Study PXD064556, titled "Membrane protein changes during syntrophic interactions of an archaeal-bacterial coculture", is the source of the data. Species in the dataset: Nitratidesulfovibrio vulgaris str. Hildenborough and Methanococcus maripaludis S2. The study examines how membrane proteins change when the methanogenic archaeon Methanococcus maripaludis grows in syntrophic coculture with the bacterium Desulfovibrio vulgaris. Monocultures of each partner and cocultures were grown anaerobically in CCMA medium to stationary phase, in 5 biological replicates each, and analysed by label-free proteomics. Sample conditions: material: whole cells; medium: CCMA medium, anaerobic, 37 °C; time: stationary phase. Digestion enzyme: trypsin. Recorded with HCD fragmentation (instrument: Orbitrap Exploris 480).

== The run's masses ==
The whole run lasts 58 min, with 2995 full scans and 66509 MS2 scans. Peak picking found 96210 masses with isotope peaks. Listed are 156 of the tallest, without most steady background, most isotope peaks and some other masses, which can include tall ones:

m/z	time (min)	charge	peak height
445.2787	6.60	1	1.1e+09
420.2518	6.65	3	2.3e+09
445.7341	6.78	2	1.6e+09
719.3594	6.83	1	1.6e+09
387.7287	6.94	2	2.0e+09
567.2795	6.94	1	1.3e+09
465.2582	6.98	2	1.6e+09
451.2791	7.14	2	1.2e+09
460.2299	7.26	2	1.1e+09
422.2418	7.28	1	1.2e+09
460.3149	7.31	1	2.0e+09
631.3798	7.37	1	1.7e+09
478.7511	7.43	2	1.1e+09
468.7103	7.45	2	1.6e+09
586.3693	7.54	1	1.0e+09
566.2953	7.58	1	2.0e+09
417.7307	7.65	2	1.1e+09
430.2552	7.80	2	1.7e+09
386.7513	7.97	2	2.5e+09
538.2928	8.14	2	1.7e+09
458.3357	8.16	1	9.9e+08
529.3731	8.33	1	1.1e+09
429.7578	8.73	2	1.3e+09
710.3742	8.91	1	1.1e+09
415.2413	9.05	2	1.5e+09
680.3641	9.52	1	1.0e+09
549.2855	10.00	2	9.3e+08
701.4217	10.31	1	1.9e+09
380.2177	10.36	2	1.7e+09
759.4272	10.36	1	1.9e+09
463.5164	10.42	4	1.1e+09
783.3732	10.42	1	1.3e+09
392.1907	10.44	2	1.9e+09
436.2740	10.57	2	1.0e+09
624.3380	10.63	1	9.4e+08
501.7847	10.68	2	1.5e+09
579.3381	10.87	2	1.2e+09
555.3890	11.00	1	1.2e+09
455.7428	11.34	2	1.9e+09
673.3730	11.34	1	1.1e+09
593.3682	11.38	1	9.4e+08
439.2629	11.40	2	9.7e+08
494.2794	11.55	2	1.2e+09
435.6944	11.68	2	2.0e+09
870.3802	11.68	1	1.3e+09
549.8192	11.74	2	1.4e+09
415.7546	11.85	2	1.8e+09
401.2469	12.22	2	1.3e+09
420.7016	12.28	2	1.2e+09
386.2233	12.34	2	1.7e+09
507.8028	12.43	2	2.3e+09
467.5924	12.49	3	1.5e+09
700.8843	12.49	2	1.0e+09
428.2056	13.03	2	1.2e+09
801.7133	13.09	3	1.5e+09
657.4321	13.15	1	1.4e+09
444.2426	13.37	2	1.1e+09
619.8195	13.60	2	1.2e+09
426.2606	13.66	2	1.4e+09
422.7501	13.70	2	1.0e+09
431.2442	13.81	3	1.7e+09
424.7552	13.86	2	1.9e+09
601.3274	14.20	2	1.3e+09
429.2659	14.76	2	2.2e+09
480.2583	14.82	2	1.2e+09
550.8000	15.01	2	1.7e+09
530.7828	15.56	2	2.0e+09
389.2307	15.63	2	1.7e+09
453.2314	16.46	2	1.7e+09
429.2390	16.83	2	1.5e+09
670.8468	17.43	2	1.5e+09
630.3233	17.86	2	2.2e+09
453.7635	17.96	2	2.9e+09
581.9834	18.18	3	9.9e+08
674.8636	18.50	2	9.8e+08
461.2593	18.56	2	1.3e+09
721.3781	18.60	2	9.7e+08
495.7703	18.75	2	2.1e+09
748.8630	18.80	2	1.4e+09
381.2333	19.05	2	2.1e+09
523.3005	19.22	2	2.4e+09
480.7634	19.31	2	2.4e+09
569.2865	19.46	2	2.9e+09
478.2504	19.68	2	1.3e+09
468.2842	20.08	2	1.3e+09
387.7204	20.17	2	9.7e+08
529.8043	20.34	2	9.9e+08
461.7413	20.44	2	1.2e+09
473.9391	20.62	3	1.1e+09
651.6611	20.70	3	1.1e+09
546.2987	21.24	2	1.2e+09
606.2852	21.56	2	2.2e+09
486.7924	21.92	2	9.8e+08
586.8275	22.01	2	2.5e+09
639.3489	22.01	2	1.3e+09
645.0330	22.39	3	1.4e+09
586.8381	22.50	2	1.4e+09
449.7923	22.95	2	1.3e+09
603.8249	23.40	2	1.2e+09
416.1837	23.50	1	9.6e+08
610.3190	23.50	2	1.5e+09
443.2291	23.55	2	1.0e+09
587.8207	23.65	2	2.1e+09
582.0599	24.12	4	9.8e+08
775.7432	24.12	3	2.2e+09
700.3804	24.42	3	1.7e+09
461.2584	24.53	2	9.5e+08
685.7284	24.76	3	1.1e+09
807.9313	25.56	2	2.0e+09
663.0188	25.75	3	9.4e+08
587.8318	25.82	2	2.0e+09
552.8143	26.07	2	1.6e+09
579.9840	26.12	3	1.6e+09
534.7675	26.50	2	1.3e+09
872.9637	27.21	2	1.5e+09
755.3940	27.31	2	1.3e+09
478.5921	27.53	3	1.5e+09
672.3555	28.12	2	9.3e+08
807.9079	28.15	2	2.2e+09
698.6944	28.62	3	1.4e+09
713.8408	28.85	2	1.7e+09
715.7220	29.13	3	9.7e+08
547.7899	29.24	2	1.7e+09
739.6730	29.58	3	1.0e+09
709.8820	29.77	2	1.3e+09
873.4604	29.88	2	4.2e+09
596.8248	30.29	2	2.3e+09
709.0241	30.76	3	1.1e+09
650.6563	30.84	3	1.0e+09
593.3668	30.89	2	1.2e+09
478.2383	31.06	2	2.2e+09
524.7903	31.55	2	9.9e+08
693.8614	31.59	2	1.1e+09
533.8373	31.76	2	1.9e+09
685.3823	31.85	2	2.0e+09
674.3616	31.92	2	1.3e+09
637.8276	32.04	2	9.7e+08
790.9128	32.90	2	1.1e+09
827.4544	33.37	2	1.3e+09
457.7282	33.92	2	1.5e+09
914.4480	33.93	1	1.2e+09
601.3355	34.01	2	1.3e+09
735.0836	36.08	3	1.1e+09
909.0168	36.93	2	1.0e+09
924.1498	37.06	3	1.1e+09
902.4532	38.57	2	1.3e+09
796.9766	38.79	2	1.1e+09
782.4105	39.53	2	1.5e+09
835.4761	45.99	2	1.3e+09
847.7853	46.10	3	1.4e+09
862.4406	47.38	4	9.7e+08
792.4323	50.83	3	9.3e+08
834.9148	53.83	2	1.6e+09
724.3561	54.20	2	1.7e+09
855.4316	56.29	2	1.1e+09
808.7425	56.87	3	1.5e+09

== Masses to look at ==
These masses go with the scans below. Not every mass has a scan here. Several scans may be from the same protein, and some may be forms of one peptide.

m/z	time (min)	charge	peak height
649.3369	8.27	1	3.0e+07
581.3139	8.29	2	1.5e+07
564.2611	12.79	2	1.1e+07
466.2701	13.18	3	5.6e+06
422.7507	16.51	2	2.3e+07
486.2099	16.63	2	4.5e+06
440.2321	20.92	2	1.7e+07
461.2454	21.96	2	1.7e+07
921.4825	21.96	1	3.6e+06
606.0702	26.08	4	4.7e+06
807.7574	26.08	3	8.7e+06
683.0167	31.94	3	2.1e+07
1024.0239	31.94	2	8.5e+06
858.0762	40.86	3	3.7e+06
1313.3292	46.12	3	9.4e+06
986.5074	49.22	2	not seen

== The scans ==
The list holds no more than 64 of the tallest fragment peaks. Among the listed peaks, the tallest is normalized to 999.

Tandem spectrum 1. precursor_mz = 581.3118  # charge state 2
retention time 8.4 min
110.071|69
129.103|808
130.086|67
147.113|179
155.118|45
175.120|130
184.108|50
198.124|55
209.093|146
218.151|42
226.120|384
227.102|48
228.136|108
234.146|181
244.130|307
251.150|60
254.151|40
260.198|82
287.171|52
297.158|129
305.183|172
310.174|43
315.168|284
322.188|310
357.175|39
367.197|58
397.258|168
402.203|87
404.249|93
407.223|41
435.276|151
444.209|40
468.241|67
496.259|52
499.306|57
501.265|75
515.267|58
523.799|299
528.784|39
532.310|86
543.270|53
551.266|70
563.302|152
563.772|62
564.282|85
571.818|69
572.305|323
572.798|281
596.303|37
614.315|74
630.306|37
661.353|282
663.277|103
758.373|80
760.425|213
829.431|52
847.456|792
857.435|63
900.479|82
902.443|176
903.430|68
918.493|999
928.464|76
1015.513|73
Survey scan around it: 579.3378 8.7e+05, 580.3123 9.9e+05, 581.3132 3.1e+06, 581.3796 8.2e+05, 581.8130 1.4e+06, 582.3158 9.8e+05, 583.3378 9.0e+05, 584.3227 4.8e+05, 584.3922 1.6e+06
What it could be:
- DKASVEQVASK | very strong, 99%
Protein: Oxidoreductase, short chain dehydrogenase/reductase family (DVU_3137, Q726H1, Nitratidesulfovibrio vulgaris)
Marked peaks: 129.103 y1-H2O; 130.086 y1-NH3; 147.113 y1; 226.120 b2-H2O; 227.102 b2-NH3; 228.136 int QV; 234.146 y2; 244.130 b2; 287.171 a3; 297.158 b3-H2O; 305.183 y3; 315.168 b3; 357.175 int VEQ; 402.203 b4; 404.249 y4; 444.209 int SVEQ; 501.265 b5; 523.799 y10++; 532.310 y5; 572.305 parent-H2O++; 572.798 parent-NH3++; 630.306 b6; 661.353 y6; 758.373 b7; 760.425 y7; 829.431 y8-H2O; 847.456 y8; 857.435 b8; 900.479 y9-H2O; 918.493 y9; 928.464 b9; 1015.513 b10

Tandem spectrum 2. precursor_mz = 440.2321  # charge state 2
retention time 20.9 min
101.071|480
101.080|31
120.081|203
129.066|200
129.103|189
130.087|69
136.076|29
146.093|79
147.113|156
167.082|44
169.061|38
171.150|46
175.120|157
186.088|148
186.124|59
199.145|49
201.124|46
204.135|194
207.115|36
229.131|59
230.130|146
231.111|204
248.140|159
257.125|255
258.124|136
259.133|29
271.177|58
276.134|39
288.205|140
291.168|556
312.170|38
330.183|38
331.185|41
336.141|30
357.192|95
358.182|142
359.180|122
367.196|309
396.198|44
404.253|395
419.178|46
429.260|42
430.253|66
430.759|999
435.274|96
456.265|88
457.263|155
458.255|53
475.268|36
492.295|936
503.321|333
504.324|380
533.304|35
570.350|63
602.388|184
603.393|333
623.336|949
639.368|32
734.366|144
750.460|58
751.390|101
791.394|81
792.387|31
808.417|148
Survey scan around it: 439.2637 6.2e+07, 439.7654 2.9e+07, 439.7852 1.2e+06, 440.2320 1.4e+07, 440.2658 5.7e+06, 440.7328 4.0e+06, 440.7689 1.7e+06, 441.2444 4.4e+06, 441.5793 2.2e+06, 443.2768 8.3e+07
What it could be:
- AGQMGFIR | very strong, 99%
Protein: Oxidoreductase, short chain dehydrogenase/reductase family (DVU_3137, Q726H1, Nitratidesulfovibrio vulgaris)
Marked peaks: 101.071 a2; 120.081 immonium F; 129.066 b2; 175.120 y1; 229.131 a3; 257.125 b3; 271.177 y2-NH3; 288.205 y2; 312.170 y5++; 336.141 int MGF; 396.198 y7-NH3++; 435.274 y3; 475.268 y4-NH3; 492.295 y4; 623.336 y5; 734.366 y6-NH3; 751.390 y6; 791.394 y7-NH3; 808.417 y7
Probable co-eluting peptide: QFVVISGK (2+, m/z 439.26): 147.113 y1; 204.135 y2; 276.134 b2; 291.168 y3; 404.253 y4; 503.321 y5; 602.388 y6

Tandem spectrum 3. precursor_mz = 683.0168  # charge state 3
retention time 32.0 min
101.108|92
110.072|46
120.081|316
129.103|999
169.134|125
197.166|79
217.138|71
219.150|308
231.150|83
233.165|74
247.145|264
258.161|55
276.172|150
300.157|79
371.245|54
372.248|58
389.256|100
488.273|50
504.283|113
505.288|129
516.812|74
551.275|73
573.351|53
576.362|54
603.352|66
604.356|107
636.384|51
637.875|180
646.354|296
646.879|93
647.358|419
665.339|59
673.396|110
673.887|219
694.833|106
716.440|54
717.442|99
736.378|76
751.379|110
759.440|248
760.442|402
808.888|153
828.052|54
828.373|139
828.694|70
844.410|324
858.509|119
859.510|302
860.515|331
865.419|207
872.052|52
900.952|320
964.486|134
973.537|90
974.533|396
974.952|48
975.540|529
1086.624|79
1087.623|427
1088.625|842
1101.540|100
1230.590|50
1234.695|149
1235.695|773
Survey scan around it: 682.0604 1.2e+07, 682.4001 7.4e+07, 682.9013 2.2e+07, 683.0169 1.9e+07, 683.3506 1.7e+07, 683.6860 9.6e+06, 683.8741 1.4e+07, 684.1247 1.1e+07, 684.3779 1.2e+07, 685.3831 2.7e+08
What it could be:
- VFLADLSAEHVEATGNAFR | very strong, 99%
Protein: Oxidoreductase, short chain dehydrogenase/reductase family (DVU_3137, Q726H1, Nitratidesulfovibrio vulgaris)
Marked peaks: 110.072 immonium H; 120.081 immonium F; 219.150 a2; 247.145 b2; 300.157 int LAD; 551.275 y10++; 665.339 y6; 694.833 y13++; 736.378 y7; 751.379 y14++; 808.888 y15++; 844.410 y16++; 865.419 y8; 900.952 y17++; 964.486 y9; 1101.540 y10; 1230.590 y11

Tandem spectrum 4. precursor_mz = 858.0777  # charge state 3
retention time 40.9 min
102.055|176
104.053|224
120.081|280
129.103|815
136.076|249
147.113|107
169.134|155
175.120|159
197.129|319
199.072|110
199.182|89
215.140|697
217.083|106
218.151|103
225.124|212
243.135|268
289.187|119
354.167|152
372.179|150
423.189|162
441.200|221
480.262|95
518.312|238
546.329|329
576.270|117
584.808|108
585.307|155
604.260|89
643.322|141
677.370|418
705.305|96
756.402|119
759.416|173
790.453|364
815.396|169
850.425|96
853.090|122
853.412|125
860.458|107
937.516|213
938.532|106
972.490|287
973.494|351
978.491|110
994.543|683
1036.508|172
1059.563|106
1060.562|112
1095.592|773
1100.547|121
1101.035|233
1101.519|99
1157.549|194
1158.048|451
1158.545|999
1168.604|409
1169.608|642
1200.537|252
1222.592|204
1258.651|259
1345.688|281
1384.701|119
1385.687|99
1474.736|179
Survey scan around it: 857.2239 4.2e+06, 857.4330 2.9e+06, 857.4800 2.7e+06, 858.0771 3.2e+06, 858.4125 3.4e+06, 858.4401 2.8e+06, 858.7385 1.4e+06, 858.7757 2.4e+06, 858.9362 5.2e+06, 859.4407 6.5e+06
What it could be: no peptide assigned

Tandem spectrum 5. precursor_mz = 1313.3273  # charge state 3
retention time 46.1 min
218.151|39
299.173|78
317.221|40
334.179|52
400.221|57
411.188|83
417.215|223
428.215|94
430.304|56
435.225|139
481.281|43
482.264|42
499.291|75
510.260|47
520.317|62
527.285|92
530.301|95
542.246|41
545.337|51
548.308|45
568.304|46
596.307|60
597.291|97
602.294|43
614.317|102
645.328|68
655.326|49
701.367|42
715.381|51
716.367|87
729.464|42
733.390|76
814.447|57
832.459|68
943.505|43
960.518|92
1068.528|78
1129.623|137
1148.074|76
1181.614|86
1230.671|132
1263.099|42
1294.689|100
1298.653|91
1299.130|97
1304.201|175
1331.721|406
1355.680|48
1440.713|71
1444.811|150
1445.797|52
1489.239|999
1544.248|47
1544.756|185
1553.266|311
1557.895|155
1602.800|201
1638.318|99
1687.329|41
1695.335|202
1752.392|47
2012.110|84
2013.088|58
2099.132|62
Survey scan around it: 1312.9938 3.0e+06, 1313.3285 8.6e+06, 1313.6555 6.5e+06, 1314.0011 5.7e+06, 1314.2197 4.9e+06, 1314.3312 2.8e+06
What it could be:
- YGITINAVQPGNIATEGLQEQGEAYMASMASSIPLRR picked at isotope +1 | strong, 90%
Protein: Oxidoreductase, short chain dehydrogenase/reductase family (DVU_3137, Q726H1, Nitratidesulfovibrio vulgaris)
Marked peaks: 299.173 int INA; 334.179 b3; 400.221 int TINA; 417.215 b4-H2O; 428.215 int EGLQ; 435.225 b4; 520.317 a5; 530.301 b5-H2O; 548.308 b5; 645.328 b6-NH3; 715.381 b7-H2O; 716.367 b7-NH3; 733.390 b7; 814.447 b8-H2O; 832.459 b8; 943.505 b9-NH3; 960.518 b9; 1148.074 y21++; 1263.099 y23++; 1440.713 y27++; 1489.239 y28++; 1544.248 y29-H2O++; 1544.756 y29-NH3++; 1553.266 y29++; 1602.800 y30++; 1638.318 y31++; 1695.335 y32++

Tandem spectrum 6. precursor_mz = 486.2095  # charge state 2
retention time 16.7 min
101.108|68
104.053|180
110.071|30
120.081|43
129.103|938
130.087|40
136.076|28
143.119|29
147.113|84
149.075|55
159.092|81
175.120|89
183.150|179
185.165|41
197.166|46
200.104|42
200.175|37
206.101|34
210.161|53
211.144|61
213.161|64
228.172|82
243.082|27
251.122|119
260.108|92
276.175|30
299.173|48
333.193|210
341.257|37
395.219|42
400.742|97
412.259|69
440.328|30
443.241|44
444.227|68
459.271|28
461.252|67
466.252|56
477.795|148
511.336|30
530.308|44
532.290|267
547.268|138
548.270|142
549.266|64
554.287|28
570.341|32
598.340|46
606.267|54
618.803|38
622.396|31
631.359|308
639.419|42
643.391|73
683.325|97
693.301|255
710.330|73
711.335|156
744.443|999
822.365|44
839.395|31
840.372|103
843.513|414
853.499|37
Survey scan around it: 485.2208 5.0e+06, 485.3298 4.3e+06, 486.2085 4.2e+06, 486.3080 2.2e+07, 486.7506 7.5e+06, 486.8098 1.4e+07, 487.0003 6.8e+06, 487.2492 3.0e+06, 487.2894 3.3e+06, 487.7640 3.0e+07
What it could be:
- MFSGMQDR | strong, 90%
Protein: Oxidoreductase, short chain dehydrogenase/reductase family (DVU_3137, Q726H1, Nitratidesulfovibrio vulgaris)
Marked peaks: 104.053 immonium M; 120.081 immonium F; 175.120 y1; 251.122 a2; 606.267 y5; 693.301 y6; 822.365 y7-H2O; 840.372 y7
Probable co-eluting peptide: KVLVAQWK (2+, m/z 486.31): 147.113 y1; 228.172 b2; 333.193 y2; 341.257 b3; 461.252 y3; 532.290 y4; 631.359 y5; 639.419 b6; 744.443 y6; 843.513 y7

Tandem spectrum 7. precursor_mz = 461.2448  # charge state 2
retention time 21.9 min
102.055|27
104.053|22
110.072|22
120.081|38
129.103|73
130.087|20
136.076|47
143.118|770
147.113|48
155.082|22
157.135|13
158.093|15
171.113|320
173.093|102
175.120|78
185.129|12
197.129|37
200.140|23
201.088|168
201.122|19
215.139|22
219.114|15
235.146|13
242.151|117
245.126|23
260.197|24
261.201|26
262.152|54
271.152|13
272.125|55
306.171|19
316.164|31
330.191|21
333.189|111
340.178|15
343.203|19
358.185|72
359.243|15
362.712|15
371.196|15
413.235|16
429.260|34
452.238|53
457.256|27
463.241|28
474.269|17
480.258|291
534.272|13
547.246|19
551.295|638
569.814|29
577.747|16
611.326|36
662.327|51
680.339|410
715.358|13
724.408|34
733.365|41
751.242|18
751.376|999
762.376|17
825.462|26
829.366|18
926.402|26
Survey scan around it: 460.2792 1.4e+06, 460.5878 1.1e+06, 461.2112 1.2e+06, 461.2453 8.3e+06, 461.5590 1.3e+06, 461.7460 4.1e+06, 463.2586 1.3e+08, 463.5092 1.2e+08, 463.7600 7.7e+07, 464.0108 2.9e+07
What it could be:
- GIAEAFASR | very strong, 99%
Protein: Oxidoreductase, short chain dehydrogenase/reductase family (DVU_3137, Q726H1, Nitratidesulfovibrio vulgaris)
Marked peaks: 102.055 immonium E; 120.081 immonium F; 143.118 a2; 157.135 int IA-CO; 158.093 y1-NH3; 171.113 b2; 173.093 int AE-CO; 175.120 y1; 185.129 int IA; 201.088 int AE; 219.114 int AF; 242.151 b3; 245.126 y2-NH3; 262.152 y2; 272.125 int AEA; 316.164 y3-NH3; 333.189 y3; 371.196 b4; 452.238 parent-H2O++; 480.258 y4; 534.272 y5-NH3; 551.295 y5; 662.327 y6-H2O; 680.339 y6; 733.365 y7-H2O; 751.376 y7

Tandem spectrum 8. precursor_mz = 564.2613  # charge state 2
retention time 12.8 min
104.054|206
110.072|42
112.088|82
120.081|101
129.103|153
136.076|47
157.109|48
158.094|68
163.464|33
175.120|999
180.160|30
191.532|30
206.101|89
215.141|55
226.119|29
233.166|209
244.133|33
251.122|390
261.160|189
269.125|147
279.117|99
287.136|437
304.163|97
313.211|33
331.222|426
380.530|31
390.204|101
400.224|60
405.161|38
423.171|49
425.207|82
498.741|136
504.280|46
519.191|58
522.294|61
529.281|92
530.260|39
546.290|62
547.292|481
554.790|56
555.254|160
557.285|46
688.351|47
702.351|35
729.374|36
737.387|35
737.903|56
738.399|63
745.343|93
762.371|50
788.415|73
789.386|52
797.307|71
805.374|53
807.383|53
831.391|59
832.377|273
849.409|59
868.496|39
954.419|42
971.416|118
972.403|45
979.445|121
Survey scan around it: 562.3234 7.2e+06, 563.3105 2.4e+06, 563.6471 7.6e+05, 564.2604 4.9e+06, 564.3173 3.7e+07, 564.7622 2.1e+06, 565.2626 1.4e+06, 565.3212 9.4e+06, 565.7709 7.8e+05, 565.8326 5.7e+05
Against scan 6, the neutral mass is about 156.10 Da heavier. The peaks in common include scan 6's y1. Moved by the same mass: that scan's y5 to 762.371 (y6 here), y6 to 849.409 (y7 here).
What it could be:
- MFSGMQDRR | very strong, 99%
Protein: Oxidoreductase, short chain dehydrogenase/reductase family (DVU_3137, Q726H1, Nitratidesulfovibrio vulgaris)
Marked peaks: 104.054 immonium M; 112.088 immonium R-NH3; 120.081 immonium F; 157.109 y1-H2O; 158.094 y1-NH3; 175.120 y1; 251.122 a2; 279.117 b2; 313.211 y2-H2O; 331.222 y2; 405.161 b4-H2O; 423.171 b4; 425.207 y7++; 498.741 y8++; 555.254 parent-H2O++; 557.285 y4-NH3; 745.343 y6-NH3; 762.371 y6; 797.307 b7; 831.391 y7-H2O; 832.377 y7-NH3; 849.409 y7; 979.445 y8-NH3

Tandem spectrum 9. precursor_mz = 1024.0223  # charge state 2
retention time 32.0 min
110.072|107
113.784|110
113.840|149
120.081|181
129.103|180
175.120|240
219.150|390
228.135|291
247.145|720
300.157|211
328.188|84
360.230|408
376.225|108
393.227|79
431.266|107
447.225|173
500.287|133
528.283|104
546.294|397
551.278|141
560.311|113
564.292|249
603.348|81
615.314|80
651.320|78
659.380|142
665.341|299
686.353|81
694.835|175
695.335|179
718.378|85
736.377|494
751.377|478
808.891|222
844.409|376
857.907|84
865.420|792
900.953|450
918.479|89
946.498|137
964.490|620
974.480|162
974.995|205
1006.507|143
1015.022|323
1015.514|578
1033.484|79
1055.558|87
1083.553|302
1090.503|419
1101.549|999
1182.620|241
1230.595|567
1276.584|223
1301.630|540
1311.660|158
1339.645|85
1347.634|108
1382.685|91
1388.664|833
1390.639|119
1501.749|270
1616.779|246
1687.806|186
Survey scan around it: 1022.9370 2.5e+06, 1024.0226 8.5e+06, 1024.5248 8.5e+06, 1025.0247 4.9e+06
The same neutral mass as scan 3, in a different charge state and at about the same time. Recurring here: scan 3's y10, y10++, y11, y13++, y14++, y15++, y16++ and y17++.
What it could be:
- VFLADLSAEHVEATGNAFR | very strong, 99%
Protein: Oxidoreductase, short chain dehydrogenase/reductase family (DVU_3137, Q726H1, Nitratidesulfovibrio vulgaris)
Marked peaks: 110.072 immonium H; 120.081 immonium F; 175.120 y1; 219.150 a2; 247.145 b2; 300.157 int LAD; 360.230 b3; 393.227 y3; 431.266 b4; 447.225 int FLAD; 528.283 b5-H2O; 546.294 b5; 551.278 y10++; 564.292 y5; 651.320 y12++; 659.380 b6; 665.341 y6; 694.835 y13++; 695.335 y13++ 13C; 736.377 y7; 751.377 y14++; 808.891 y15++; 844.409 y16++; 865.420 y8; 900.953 y17++; 946.498 b9; 964.490 y9; 974.480 y18++; 1015.022 parent-H2O++; 1015.514 parent-NH3++; 1055.558 a10; 1083.553 b10; 1101.549 y10; 1182.620 b11; 1230.595 y11; 1301.630 y12; 1311.660 b12; 1388.664 y13; 1501.749 y14; 1616.779 y15; 1687.806 y16
Probable co-eluting peptide: LNLDEDAWGDEADNLGTAK (2+, m/z 1023.96): 228.135 b2; 603.348 y6; 718.378 y7; 1033.484 y10; 1090.503 y11; 1276.584 y12

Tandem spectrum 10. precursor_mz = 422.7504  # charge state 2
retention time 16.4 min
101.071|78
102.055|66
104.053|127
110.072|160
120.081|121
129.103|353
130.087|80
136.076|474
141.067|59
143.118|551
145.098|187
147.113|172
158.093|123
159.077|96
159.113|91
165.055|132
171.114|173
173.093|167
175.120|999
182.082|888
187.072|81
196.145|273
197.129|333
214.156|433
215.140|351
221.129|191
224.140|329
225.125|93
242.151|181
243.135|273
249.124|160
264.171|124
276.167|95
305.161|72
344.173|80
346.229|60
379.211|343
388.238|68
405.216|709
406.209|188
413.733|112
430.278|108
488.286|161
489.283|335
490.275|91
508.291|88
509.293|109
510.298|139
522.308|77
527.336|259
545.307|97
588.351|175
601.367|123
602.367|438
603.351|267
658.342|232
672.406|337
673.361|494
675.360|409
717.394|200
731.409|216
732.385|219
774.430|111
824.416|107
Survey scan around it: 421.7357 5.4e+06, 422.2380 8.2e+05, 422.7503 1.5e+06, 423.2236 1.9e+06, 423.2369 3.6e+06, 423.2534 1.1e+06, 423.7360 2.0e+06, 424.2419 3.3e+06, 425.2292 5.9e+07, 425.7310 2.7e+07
What it could be:
- LELTAAAR | strong, 85%
- something unlisted | very weak, 15%
Marked peaks: 102.055 immonium E; 158.093 y1-NH3; 175.120 y1; 215.140 a2; 225.125 b2-H2O; 243.135 b2; 388.238 y4; 489.283 y5; 510.298 b5-H2O; 602.367 y6; 731.409 y7

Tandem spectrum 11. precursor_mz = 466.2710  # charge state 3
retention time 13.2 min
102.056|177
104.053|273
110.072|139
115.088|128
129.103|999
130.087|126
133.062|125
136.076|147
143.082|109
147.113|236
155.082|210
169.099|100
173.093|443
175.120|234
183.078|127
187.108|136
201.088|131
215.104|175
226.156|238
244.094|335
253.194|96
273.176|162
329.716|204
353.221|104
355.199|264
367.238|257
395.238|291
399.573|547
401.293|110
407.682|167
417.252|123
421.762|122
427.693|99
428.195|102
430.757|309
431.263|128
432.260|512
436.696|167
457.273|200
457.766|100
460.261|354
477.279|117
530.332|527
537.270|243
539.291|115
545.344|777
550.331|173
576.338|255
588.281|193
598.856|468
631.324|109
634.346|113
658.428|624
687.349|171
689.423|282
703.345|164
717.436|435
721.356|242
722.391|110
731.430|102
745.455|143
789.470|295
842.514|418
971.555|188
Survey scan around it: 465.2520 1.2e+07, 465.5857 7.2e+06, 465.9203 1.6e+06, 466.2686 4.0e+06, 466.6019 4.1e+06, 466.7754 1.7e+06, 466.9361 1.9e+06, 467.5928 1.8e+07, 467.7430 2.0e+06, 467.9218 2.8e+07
What it could be:
- EAPKEPSLLERK | strong, 90%
Protein: Acetyl-CoA decarbonylase/synthase complex subunit alpha (cdhA, Q6LYK6, Methanococcus maripaludis)
Marked peaks: 102.056 a1; 129.103 y1-H2O; 130.087 y1-NH3; 147.113 y1; 173.093 a2; 183.078 b2-H2O; 201.088 b2; 273.176 y4++; 329.716 y5++; 355.199 int PKE; 399.573 y10+++; 421.762 y7++; 432.260 y3; 460.261 parent-H2O+++; 477.279 y8-H2O++; 537.270 b5-H2O; 545.344 y4; 550.331 y9++; 598.856 y10++; 658.428 y5; 721.356 b7-H2O; 745.455 y6; 842.514 y7; 971.555 y8

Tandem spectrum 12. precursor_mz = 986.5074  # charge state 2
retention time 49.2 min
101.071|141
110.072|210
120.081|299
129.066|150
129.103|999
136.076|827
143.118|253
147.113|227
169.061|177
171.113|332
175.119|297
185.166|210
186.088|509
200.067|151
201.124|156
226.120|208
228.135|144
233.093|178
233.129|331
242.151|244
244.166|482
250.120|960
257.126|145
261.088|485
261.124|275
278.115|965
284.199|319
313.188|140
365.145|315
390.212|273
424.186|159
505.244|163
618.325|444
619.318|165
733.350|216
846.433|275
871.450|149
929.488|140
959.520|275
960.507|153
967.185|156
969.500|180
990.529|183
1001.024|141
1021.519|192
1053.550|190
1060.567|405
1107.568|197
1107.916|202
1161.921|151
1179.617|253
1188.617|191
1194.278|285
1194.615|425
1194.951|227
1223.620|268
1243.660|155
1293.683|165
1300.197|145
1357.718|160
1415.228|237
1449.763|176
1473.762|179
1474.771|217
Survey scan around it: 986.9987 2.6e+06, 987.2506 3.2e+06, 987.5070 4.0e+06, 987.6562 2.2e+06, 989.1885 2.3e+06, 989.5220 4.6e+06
What it could be: no confident match

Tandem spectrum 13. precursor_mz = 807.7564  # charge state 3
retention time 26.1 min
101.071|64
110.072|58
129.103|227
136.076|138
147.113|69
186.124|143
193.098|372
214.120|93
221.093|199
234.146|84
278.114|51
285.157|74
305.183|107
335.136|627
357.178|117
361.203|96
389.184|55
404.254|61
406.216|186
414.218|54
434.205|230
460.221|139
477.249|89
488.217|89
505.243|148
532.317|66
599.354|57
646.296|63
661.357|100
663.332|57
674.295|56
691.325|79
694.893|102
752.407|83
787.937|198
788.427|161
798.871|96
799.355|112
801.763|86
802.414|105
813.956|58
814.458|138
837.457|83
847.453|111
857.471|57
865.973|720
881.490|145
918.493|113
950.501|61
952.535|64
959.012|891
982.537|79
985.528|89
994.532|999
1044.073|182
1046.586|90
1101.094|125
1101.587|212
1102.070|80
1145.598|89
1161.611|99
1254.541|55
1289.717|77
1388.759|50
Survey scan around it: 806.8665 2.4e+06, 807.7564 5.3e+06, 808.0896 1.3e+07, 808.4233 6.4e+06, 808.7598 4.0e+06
Against scan 1, this peptide measures about 1259.64 Da heavier. Recurring here: scan 1's y1, y2, y3, y4, y5, y6, y8 and y9.
What it could be:
- GYNVAWGVADVKDKASVEQVASK | very strong, 99%
Protein: Oxidoreductase, short chain dehydrogenase/reductase family (DVU_3137, Q726H1, Nitratidesulfovibrio vulgaris)
Marked peaks: 101.071 immonium Q; 129.103 y1-H2O; 136.076 immonium Y; 147.113 y1; 186.124 int NV-CO; 193.098 a2; 214.120 int NV; 221.093 b2; 234.146 y2; 278.114 int YN; 285.157 int NVA; 305.183 y3; 335.136 b3; 404.254 y4; 414.218 int VAWG; 434.205 b4; 477.249 a5; 488.217 b5-NH3; 505.243 b5; 532.317 y5; 661.357 y6; 663.332 a6; 674.295 b6-NH3; 691.325 b6; 694.893 y13++; 752.407 y14++; 787.937 y15++; 801.763 parent-H2O+++; 837.457 y16++; 847.453 y8; 857.471 y17-NH3++; 865.973 y17++; 918.493 y9; 950.501 y18-NH3++; 959.012 y18++; 985.528 y19-H2O++; 994.532 y19++; 1044.073 y20++; 1046.586 y10; 1101.094 y21++; 1101.587 y21++ 13C; 1161.611 y11; 1289.717 y12
Probable co-eluting peptide: DLQIYTPGQPQGAVK (2+, m/z 807.93): 357.178 b3; 599.354 y6; 881.490 y9; 982.537 y10; 1145.598 y11

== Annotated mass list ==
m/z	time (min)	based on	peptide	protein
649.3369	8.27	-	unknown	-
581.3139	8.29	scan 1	DKASVEQVASK	Oxidoreductase, short chain dehydrogenase/reductase family (Q726H1)
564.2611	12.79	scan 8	MFSGMQDRR	Oxidoreductase, short chain dehydrogenase/reductase family (Q726H1)
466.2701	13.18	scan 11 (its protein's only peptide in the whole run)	EAPKEPSLLERK	cdhA (rests on one peptide)
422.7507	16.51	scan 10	LELTAAAR	-
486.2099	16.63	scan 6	MFSGMQDR	Oxidoreductase, short chain dehydrogenase/reductase family (Q726H1)
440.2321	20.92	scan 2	AGQMGFIR	Oxidoreductase, short chain dehydrogenase/reductase family (Q726H1)
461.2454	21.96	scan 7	GIAEAFASR	Oxidoreductase, short chain dehydrogenase/reductase family (Q726H1)
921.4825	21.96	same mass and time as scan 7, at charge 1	GIAEAFASR	Oxidoreductase, short chain dehydrogenase/reductase family (Q726H1)
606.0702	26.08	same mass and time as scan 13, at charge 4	GYNVAWGVADVKDKASVEQVASK	Oxidoreductase, short chain dehydrogenase/reductase family (Q726H1)
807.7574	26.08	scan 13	GYNVAWGVADVKDKASVEQVASK	Oxidoreductase, short chain dehydrogenase/reductase family (Q726H1)
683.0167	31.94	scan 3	VFLADLSAEHVEATGNAFR	Oxidoreductase, short chain dehydrogenase/reductase family (Q726H1)
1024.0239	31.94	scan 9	VFLADLSAEHVEATGNAFR	Oxidoreductase, short chain dehydrogenase/reductase family (Q726H1)
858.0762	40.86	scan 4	unknown	-
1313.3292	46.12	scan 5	YGITINAVQPGNIATEGLQEQGEAYMASMASSIPLRR picked at isotope +1	Oxidoreductase, short chain dehydrogenase/reductase family (Q726H1)
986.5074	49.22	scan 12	unknown	-

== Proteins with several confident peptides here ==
- Scans 1, 2, 3, 5, 6, 7, 8, 9 and 13: 8 peptides of Oxidoreductase, short chain dehydrogenase/reductase family (DVU_3137, Q726H1, Nitratidesulfovibrio vulgaris). These scans cover residues 1-9, 22-30, 34-52, 55-77, 162-169 and 178-214 of its 258 residues.